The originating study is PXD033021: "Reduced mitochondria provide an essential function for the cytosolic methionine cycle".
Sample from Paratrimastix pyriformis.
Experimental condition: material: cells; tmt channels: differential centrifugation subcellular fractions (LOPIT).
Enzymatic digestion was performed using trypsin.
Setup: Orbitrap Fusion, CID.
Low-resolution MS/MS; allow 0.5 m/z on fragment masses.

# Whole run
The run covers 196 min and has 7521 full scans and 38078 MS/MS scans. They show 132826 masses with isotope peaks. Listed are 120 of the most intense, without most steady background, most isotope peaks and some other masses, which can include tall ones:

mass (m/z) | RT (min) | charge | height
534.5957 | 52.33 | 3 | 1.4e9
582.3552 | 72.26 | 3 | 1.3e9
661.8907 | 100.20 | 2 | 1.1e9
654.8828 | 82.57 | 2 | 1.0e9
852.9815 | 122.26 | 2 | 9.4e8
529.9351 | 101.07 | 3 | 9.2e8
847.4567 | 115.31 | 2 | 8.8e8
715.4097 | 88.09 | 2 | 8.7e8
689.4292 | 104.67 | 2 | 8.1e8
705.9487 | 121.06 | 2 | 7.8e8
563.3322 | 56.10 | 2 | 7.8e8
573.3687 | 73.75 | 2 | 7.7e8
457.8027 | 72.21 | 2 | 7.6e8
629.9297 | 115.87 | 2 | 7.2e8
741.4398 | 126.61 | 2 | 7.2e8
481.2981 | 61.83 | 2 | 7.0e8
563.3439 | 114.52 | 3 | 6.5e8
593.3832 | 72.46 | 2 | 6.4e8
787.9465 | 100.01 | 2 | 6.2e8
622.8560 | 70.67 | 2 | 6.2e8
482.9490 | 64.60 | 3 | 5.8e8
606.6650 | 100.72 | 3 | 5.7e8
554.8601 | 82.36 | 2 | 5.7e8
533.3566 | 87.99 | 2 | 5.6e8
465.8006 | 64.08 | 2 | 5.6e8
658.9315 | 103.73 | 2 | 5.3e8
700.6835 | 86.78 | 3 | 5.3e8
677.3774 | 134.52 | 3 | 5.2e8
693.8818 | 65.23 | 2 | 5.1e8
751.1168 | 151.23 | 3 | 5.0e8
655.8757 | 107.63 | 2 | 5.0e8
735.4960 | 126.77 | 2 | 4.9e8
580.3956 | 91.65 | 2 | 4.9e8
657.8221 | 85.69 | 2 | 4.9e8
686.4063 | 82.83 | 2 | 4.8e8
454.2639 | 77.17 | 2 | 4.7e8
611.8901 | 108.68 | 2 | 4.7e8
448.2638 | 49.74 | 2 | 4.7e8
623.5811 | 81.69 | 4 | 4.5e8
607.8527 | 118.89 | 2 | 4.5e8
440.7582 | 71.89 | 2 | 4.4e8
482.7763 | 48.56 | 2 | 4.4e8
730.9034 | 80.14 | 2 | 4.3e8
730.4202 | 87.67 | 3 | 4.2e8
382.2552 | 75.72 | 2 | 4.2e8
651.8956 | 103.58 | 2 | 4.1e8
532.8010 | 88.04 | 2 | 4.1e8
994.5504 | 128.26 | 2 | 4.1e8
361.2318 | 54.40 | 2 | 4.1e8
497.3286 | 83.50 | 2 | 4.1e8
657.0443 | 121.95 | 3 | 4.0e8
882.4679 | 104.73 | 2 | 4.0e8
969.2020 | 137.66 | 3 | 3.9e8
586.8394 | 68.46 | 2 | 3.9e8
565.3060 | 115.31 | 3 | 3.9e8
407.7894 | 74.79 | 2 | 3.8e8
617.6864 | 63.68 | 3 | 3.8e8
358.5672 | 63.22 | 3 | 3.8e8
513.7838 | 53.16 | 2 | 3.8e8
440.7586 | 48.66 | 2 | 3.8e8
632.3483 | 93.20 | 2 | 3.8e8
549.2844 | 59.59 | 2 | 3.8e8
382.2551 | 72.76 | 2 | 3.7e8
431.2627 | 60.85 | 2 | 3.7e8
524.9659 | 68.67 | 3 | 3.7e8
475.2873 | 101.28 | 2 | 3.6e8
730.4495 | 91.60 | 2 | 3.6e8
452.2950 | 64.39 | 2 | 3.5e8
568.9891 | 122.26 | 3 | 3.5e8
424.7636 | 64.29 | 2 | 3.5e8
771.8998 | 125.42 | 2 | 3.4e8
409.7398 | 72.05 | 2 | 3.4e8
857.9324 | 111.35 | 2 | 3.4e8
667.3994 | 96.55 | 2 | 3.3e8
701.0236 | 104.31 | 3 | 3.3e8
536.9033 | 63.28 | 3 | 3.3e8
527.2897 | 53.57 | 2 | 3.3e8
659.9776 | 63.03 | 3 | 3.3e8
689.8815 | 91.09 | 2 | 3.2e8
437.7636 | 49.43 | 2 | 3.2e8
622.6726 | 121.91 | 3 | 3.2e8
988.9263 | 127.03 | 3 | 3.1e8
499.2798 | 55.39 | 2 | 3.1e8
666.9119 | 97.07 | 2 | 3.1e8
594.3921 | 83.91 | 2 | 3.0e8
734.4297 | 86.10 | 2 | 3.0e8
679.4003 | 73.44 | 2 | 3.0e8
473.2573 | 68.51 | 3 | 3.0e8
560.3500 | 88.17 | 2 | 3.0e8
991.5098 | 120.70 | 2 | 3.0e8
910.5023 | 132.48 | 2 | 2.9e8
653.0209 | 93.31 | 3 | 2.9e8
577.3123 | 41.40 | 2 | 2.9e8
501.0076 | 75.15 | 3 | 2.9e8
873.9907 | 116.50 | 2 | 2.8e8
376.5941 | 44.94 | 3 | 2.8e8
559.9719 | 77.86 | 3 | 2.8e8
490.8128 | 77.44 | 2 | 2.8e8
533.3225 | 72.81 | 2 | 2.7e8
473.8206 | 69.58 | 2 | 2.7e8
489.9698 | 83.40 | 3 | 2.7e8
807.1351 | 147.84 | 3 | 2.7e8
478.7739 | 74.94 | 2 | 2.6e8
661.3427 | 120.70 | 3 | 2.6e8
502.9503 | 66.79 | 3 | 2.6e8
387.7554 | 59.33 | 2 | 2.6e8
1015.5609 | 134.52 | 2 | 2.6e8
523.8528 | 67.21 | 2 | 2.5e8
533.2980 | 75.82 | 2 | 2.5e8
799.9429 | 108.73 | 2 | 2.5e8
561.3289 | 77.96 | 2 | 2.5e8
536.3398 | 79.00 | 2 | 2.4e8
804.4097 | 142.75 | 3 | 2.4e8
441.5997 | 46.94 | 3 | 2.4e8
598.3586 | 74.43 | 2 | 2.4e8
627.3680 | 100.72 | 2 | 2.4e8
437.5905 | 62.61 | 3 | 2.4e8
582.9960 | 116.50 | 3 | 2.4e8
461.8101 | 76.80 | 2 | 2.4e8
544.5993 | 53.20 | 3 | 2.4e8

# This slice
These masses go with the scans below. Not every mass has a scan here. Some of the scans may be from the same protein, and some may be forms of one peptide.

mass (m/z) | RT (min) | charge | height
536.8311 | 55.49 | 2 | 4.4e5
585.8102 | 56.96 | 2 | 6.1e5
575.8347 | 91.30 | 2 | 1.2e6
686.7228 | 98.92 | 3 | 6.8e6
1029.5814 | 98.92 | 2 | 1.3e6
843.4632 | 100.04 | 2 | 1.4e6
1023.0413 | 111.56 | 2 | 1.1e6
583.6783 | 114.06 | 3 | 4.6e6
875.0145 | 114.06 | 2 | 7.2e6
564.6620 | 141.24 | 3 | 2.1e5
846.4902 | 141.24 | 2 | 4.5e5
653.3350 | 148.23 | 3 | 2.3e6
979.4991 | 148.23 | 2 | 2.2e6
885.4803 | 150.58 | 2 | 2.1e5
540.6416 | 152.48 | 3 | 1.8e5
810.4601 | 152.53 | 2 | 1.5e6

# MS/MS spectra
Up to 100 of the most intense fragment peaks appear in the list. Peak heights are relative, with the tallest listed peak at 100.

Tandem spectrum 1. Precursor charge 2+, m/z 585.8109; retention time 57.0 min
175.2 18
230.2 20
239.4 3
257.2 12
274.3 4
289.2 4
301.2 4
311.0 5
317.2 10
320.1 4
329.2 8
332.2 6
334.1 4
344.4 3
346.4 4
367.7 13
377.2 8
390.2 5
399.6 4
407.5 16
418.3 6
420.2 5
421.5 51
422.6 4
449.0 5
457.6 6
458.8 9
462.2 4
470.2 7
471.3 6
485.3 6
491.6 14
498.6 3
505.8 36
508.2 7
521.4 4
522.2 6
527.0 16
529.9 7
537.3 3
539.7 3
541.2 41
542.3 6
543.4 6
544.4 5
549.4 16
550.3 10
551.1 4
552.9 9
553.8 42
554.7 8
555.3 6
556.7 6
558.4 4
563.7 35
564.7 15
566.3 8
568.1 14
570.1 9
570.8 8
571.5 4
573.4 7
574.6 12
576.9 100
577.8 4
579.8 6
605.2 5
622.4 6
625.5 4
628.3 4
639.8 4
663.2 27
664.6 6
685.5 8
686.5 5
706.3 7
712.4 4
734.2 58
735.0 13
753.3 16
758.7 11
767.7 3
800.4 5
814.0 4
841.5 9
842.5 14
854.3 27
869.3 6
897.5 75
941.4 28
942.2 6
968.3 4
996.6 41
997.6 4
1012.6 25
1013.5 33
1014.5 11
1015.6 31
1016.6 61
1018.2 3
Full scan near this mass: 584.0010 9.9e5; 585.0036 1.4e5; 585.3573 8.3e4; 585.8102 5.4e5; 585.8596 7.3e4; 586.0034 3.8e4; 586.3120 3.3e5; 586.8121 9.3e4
Candidates, best first: {"[TMT6plex]-STMNAYVR": "almost certain, 99%"}
Peaks accounted for:
175.2 → y1+
257.2 → y2-NH3+
274.3 → y2+
289.2 → a1+
317.2 → b1+
390.2 → a2+
418.3 → b2+
420.2 → y3-NH3+
508.2 → y4+
521.4 → a3+
549.4 → b3+
576.9 → precursor-H2O++
622.4 → y5+
663.2 → b4+
734.2 → b5+
753.3 → y6+
854.3 → y7+
897.5 → b6+
996.6 → b7+
997.6 → b7+ iso1

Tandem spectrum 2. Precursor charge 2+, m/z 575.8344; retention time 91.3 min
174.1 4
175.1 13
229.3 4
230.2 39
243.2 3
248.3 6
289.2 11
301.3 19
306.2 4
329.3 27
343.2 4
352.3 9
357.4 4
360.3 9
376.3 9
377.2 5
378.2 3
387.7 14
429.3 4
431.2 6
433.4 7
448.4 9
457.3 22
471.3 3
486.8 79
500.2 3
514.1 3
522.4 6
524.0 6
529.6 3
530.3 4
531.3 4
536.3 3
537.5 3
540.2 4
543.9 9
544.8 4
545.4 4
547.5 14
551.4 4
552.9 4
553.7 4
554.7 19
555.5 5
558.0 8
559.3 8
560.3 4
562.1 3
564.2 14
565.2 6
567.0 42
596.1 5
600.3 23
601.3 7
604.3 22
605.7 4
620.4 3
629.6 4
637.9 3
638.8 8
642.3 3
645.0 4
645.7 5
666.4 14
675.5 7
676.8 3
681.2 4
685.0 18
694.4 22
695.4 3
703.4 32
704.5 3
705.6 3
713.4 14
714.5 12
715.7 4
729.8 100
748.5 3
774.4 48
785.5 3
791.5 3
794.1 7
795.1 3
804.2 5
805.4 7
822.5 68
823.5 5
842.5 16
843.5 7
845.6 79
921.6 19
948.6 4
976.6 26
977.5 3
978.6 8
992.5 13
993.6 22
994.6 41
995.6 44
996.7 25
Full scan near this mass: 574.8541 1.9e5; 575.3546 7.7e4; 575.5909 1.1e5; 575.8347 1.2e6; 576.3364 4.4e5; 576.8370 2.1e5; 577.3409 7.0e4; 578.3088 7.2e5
Candidates, best first: {"[TMT6plex]-VQFVAAMR": "almost certain, 99%"}
Peaks accounted for:
175.1 → y1+
289.2 → y2-NH3+
301.3 → a1+
306.2 → y2+
329.3 → b1+
377.2 → y3+
429.3 → a2+
431.2 → y4-NH3+
457.3 → b2+
530.3 → y5-NH3+
567.0 → precursor-H2O++
604.3 → b3+
694.4 → y6+
695.4 → y6+ iso1
703.4 → b4+
704.5 → b4+ iso1
774.4 → b5+
805.4 → y7-NH3+
822.5 → y7+
823.5 → y7+ iso1
845.6 → b6+
948.6 → a7+
976.6 → b7+
977.5 → b7+ iso1

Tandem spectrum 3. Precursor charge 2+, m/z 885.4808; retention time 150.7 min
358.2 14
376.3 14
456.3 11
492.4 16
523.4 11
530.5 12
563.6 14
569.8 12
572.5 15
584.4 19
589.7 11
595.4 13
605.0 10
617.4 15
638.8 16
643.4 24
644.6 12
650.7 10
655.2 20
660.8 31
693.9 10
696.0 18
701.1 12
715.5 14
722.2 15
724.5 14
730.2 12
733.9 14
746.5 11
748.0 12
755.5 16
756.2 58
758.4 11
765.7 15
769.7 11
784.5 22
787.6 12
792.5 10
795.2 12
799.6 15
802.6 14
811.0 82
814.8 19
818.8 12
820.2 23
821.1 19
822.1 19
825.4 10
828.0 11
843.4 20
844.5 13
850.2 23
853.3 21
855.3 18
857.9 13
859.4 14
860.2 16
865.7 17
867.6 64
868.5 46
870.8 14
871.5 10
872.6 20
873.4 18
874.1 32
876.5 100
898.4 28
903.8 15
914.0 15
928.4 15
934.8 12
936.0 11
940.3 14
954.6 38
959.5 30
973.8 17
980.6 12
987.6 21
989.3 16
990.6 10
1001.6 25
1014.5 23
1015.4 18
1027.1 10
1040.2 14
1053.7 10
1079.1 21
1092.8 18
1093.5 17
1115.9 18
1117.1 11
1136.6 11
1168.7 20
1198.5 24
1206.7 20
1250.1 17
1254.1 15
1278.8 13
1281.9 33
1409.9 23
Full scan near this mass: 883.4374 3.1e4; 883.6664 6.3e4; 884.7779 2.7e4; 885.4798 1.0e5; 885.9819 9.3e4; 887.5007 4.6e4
Candidates, best first: {"[TMT6plex]-YVYTPSLDLQTQL": "almost certain, 99%"}
Peaks accounted for:
492.4 → b2+
655.2 → b3+
756.2 → b4+
825.4 → a5+
853.3 → b5+
876.5 → precursor-H2O++
1014.5 → y9+
1015.4 → y9+ iso1
1168.7 → b8+
1278.8 → y11+
1281.9 → b9+

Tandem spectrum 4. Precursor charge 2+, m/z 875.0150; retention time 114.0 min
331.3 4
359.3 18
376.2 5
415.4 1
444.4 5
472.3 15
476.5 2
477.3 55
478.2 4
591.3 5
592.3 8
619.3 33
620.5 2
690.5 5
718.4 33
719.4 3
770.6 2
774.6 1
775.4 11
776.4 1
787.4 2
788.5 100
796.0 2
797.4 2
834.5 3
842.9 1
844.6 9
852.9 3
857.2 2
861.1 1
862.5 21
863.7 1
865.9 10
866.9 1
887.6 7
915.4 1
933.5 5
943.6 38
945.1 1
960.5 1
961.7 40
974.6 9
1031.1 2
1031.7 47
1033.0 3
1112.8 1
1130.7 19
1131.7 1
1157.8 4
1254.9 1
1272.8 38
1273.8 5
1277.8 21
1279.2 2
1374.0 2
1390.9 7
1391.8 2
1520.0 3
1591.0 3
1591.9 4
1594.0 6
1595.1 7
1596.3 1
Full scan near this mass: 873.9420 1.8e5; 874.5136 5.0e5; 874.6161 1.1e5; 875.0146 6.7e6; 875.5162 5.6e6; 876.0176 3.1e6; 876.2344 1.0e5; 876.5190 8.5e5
Candidates, best first: {"[TMT6plex]-EIFVGSVPVDTK[TMT6plex]": "almost certain, 99%"}
Peaks accounted for:
331.3 → a1+
359.3 → b1+
376.2 → y1+
472.3 → b2+
477.3 → y2+
478.2 → y2+ iso1
591.3 → a3+
592.3 → y3+
619.3 → b3+
620.5 → b3+ iso1
690.5 → a4+
718.4 → b4+
719.4 → b4+ iso1
775.4 → b5+
776.4 → b5+ iso1
788.5 → y5+
834.5 → a6+
844.6 → b6-H2O+
862.5 → b6+
865.9 → precursor-H2O++
887.6 → y6+
943.6 → b7-H2O+
961.7 → b7+
974.6 → y7+
1031.7 → y8+
1130.7 → y9+
1131.7 → y9+ iso1
1157.8 → b9+
1272.8 → b10+
1273.8 → b10+ iso1
1277.8 → y10+
1390.9 → y11+
1391.8 → y11+ iso1

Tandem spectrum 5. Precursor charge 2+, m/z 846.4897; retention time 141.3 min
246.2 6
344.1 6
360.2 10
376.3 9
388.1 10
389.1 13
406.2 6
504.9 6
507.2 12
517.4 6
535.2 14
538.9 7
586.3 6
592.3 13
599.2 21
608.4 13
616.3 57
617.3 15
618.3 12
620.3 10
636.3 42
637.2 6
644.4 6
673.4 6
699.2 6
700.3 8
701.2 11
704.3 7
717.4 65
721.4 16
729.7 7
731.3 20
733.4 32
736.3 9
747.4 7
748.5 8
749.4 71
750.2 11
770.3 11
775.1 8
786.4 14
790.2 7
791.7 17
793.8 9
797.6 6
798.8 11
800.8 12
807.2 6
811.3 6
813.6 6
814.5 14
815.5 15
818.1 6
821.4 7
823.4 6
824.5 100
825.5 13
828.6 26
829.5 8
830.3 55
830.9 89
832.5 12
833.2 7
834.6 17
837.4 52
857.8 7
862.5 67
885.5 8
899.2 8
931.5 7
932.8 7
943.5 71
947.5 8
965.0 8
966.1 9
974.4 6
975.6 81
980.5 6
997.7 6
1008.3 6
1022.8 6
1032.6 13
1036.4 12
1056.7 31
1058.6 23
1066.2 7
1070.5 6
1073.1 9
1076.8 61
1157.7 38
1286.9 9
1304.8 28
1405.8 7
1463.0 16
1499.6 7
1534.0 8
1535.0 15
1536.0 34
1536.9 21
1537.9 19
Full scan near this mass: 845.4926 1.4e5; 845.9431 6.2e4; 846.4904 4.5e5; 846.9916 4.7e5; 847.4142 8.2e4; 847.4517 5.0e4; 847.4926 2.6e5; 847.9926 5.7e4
Candidates, best first: {"[TMT6plex]-GTFTLLITPLC[Carbamidomethyl]AR": "almost certain, 99%"}
Peaks accounted for:
246.2 → y2+
360.2 → a2+
388.1 → b2+ or y3-H2O+
389.1 → y3-NH3+
406.2 → y3+
507.2 → a3+
517.4 → b3-H2O+
535.2 → b3+
599.2 → y5-NH3+
608.4 → a4+
616.3 → y5+
617.3 → y5+ iso1
636.3 → b4+
637.2 → b4+ iso1
700.3 → y6-NH3+
717.4 → y6+
721.4 → a5+
731.3 → b5-H2O+
749.4 → b5+
750.2 → b5+ iso1
813.6 → y7-NH3+
830.3 → y7+
837.4 → precursor-H2O++
862.5 → b6+
943.5 → y8+
975.6 → b7+
1056.7 → y9+
1058.6 → b8-H2O+
1076.8 → b8+
1157.7 → y10+
1286.9 → b10+
1304.8 → y11+
1405.8 → y12+

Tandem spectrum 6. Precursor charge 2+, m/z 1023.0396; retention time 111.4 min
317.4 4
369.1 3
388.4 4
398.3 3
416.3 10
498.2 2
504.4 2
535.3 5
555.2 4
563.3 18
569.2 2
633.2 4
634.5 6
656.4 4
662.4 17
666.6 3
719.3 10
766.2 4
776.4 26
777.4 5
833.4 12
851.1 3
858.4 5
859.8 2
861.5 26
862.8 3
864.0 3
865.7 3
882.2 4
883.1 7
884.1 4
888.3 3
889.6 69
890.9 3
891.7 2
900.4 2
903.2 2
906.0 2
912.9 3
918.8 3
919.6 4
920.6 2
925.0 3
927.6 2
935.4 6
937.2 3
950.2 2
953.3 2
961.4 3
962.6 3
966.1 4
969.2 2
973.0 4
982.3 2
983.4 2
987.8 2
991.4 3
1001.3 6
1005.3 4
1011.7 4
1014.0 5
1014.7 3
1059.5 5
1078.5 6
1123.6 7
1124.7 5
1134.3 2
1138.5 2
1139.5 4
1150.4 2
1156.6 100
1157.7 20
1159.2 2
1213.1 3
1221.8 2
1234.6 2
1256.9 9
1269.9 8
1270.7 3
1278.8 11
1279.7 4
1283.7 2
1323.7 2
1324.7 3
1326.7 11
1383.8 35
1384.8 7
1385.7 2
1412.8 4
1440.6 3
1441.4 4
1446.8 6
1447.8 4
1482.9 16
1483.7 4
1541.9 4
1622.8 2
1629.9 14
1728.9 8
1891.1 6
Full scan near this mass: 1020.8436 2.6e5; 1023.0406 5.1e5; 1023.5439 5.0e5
Candidates, best first: {"[TMT6plex]-SVFVGGLPPEAEEETVR": "almost certain, 99%"}
Peaks accounted for:
317.4 → b1+
388.4 → a2+
398.3 → b2-H2O+
416.3 → b2+
504.4 → y4+
535.3 → a3+
563.3 → b3+
634.5 → a4+
662.4 → b4+
719.3 → b5+
776.4 → b6+
777.4 → b6+ iso1
833.4 → y7+
861.5 → a7+
889.6 → b7+
962.6 → y8+
1059.5 → y9+
1138.5 → y10-H2O+
1156.6 → y10+
1157.7 → y10+ iso1
1269.9 → y11+
1270.7 → y11+ iso1
1283.7 → b11+
1326.7 → y12+
1383.8 → y13+
1384.8 → y13+ iso1
1412.8 → b12+
1482.9 → y14+
1483.7 → y14+ iso1
1541.9 → b13+
1629.9 → y15+
1728.9 → y16+

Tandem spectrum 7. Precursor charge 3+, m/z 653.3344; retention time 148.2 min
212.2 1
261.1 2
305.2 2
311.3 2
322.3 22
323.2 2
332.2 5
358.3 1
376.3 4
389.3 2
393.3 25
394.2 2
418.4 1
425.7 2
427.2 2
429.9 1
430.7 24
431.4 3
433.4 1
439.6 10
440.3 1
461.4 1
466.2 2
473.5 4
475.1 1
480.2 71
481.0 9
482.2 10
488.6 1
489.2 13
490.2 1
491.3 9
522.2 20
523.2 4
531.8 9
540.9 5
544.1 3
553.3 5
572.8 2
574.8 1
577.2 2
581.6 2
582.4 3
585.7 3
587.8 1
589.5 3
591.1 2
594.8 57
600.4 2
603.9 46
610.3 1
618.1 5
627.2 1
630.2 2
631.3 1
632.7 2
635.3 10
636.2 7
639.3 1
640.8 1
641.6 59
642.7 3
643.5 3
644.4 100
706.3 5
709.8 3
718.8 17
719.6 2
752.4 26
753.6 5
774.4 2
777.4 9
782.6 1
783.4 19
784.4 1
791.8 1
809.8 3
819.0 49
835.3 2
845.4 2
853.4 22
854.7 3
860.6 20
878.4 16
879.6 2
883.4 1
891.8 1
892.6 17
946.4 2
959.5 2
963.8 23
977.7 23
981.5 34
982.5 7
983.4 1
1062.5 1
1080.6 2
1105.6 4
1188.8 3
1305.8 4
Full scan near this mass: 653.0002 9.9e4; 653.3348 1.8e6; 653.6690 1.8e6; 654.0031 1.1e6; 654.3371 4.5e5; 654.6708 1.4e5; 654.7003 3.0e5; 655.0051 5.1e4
Candidates, best first: {"[TMT6plex]-FAEEATVQTVMEAFR": "almost certain, 99%"}
Peaks accounted for:
305.2 → y2-NH3+
322.3 → y2+
376.3 → y3-NH3+
393.3 → y3+
394.2 → y3+ iso1
427.2 → y7++
480.2 → b7-H2O++
482.2 → y8-H2O++
489.2 → b7++
491.3 → y8++
522.2 → y4+
523.2 → y4+ iso1
531.8 → y9-H2O++
540.9 → y9++
553.3 → b8++
577.2 → b3+
582.4 → y10-H2O++
594.8 → b9-H2O++
603.9 → b9++
635.3 → y5-H2O+
644.4 → b10-H2O++
706.3 → b4+
718.8 → b11++
752.4 → y6+
774.4 → b12-H2O++
777.4 → b5+
783.4 → b12++
819.0 → b13++
853.4 → y7+
878.4 → b6+
879.6 → b6+ iso1
892.6 → b14++
959.5 → b7-H2O+
981.5 → y8+
982.5 → y8+ iso1
1080.6 → y9+
1105.6 → b8+
1305.8 → b10+

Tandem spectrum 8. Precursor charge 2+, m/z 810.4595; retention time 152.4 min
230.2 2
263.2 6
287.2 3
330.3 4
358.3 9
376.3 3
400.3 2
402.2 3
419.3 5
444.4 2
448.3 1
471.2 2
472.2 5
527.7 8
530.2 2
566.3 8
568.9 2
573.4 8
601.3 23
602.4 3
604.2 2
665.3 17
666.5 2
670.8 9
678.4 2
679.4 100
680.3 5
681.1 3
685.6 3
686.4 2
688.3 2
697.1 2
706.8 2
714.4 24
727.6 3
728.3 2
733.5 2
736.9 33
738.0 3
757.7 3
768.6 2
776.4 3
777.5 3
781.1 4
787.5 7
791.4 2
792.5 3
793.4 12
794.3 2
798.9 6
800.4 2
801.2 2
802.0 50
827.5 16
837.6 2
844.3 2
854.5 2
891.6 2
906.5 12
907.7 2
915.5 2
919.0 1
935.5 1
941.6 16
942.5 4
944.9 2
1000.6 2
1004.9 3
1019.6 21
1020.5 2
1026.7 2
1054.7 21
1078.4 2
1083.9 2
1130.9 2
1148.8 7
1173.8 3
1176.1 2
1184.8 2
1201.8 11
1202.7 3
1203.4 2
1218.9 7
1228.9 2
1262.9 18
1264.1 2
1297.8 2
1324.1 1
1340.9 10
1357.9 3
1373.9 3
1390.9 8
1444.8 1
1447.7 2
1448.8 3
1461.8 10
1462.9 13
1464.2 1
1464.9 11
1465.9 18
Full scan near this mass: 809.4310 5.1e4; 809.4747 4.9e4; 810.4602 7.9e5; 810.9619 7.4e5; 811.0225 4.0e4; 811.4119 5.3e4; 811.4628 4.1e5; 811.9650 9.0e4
Candidates, best first: {"[TMT6plex]-QNELLNLFRPF": "almost certain, 99%"}
Peaks accounted for:
263.2 → y2+
330.3 → a1+
358.3 → b1+
402.2 → y3-NH3+
419.3 → y3+
444.4 → a2+
472.2 → b2+
566.3 → y4+
573.4 → a3+
601.3 → b3+
602.4 → b3+ iso1
679.4 → y5+
680.3 → y5+ iso1
714.4 → b4+
776.4 → y6-NH3+
793.4 → y6+
794.3 → y6+ iso1
827.5 → b5+
906.5 → y7+
907.7 → y7+ iso1
941.6 → b6+
942.5 → b6+ iso1
1019.6 → y8+
1020.5 → y8+ iso1
1054.7 → b7+
1148.8 → y9+
1201.8 → b8+
1202.7 → b8+ iso1
1262.9 → y10+
1340.9 → b9-NH3+
1357.9 → b9+

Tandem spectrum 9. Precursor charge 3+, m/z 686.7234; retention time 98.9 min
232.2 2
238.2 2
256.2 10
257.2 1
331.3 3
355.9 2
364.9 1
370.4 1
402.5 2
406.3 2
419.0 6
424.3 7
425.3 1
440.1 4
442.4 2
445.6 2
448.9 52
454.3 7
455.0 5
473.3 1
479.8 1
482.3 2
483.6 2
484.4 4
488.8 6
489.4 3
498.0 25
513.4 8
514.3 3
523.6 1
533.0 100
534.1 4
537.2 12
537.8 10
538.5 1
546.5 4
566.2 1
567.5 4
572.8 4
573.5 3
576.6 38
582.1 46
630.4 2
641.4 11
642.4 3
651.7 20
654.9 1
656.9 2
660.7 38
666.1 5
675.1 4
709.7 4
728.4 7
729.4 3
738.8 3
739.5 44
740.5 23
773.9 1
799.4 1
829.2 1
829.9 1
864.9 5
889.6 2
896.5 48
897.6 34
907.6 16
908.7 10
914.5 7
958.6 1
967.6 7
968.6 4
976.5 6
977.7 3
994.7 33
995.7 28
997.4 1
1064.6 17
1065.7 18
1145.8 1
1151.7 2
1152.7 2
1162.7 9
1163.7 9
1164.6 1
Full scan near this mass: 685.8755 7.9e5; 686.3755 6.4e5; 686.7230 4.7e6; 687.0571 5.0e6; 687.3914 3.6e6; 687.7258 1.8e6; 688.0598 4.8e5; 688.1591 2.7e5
Candidates, best first: {"[TMT6plex]-LVAPEPASPAPASPAAAVGR": "almost certain, 99%"}
Peaks accounted for:
331.3 → y3+
424.3 → b2-H2O+
425.3 → b2-H2O+ iso1
442.4 → b2+
448.9 → y10++
484.4 → y11++
498.0 → b8++
513.4 → b3+
514.3 → b3+ iso1
533.0 → y12++
576.6 → y13++
582.1 → b10++
641.4 → y7+
642.4 → y7+ iso1
660.7 → y15++
666.1 → b12++
709.7 → b13++
728.4 → y8+
729.4 → y8+ iso1
739.5 → b5+
740.5 → b5+ iso1
896.5 → y10+
897.6 → y10+ iso1
907.6 → b7+
908.7 → b7+ iso1
967.6 → y11+
968.6 → y11+ iso1
976.5 → b8-H2O+
994.7 → b8+
1064.6 → y12+
1151.7 → y13+
1162.7 → b10+

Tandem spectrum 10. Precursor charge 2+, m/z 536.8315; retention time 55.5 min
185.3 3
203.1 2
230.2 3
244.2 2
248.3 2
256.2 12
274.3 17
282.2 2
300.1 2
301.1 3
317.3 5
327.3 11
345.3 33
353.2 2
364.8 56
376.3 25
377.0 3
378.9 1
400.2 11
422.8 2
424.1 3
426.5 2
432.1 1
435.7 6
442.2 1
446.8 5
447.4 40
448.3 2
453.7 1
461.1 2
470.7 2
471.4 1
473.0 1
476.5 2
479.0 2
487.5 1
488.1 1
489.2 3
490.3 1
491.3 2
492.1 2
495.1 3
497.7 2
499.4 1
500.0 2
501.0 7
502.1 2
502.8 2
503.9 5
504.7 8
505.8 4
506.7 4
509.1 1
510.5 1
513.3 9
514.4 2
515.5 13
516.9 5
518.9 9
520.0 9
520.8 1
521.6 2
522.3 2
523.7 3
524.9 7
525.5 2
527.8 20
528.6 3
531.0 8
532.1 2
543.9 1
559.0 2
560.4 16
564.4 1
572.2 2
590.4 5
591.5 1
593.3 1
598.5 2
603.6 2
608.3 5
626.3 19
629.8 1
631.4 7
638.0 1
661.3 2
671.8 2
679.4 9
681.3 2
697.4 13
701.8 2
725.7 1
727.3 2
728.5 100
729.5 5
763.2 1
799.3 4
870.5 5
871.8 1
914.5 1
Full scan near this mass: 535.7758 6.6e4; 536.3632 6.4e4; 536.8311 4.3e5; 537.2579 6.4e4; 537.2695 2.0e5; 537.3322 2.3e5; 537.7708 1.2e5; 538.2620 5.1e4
Candidates, best first: {"TTAAPALAK[TMT6plex]": "almost certain, 99%"}
Peaks accounted for:
185.3 → b2-H2O+
256.2 → b3-H2O+
274.3 → b3+
317.3 → a4+
327.3 → b4-H2O+
345.3 → b4+
364.8 → y5++
376.3 → y1+
400.2 → y6++
424.1 → b5-H2O+
447.4 → y2+
448.3 → y2+ iso1
513.3 → b6+
514.4 → b6+ iso1
527.8 → precursor-H2O++
560.4 → y3+
608.3 → b7-H2O+
626.3 → b7+
631.4 → y4+
679.4 → b8-H2O+
697.4 → b8+
728.5 → y5+
729.5 → y5+ iso1
870.5 → y7+

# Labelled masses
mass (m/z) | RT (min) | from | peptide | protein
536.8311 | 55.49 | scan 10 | TTAAPALAK[TMT6plex] | RNA-binding protein 34 (A0ABQ8UFL6)
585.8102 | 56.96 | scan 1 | [TMT6plex]-STMNAYVR | RNA-binding protein 34 (A0ABQ8UFL6)
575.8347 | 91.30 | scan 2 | [TMT6plex]-VQFVAAMR | Protein kinase domain-containing protein (A0ABQ8UM41)
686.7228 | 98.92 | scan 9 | [TMT6plex]-LVAPEPASPAPASPAAAVGR | RNA-binding protein 34 (A0ABQ8UFL6)
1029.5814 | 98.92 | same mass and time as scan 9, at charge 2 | [TMT6plex]-LVAPEPASPAPASPAAAVGR | RNA-binding protein 34 (A0ABQ8UFL6)
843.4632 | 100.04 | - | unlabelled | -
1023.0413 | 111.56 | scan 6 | [TMT6plex]-SVFVGGLPPEAEEETVR | RNA-binding protein 34 (A0ABQ8UFL6)
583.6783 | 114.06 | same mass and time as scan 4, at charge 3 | [TMT6plex]-EIFVGSVPVDTK[TMT6plex] | RNA-binding protein 34 (A0ABQ8UFL6)
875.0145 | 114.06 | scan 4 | [TMT6plex]-EIFVGSVPVDTK[TMT6plex] | RNA-binding protein 34 (A0ABQ8UFL6)
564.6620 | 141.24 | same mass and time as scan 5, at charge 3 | [TMT6plex]-GTFTLLITPLC[Carbamidomethyl]AR | Protein kinase domain-containing protein (A0ABQ8UM41)
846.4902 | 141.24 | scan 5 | [TMT6plex]-GTFTLLITPLC[Carbamidomethyl]AR | Protein kinase domain-containing protein (A0ABQ8UM41)
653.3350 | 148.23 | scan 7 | [TMT6plex]-FAEEATVQTVMEAFR | RNA-binding protein 34 (A0ABQ8UFL6)
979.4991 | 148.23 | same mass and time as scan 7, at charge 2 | [TMT6plex]-FAEEATVQTVMEAFR | RNA-binding protein 34 (A0ABQ8UFL6)
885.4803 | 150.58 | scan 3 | [TMT6plex]-YVYTPSLDLQTQL | Protein kinase domain-containing protein (A0ABQ8UM41)
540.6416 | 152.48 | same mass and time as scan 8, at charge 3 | [TMT6plex]-QNELLNLFRPF | RNA-binding protein 34 (A0ABQ8UFL6)
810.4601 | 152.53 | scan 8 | [TMT6plex]-QNELLNLFRPF | RNA-binding protein 34 (A0ABQ8UFL6)

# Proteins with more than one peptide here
- Scans 1, 4, 6, 7, 8, 9 and 10: 7 peptides of RNA-binding protein 34 (PAPYR_7736, A0ABQ8UFL6). These scans cover residues 54-76, 109-131, 159-175, 329-337 and 354-373 of its 463 residues.
- Scans 2, 3 and 5: 3 peptides of Protein kinase domain-containing protein (PAPYR_4593, A0ABQ8UM41). These scans cover residues 210-217, 228-240 and 334-346 of its 591 residues.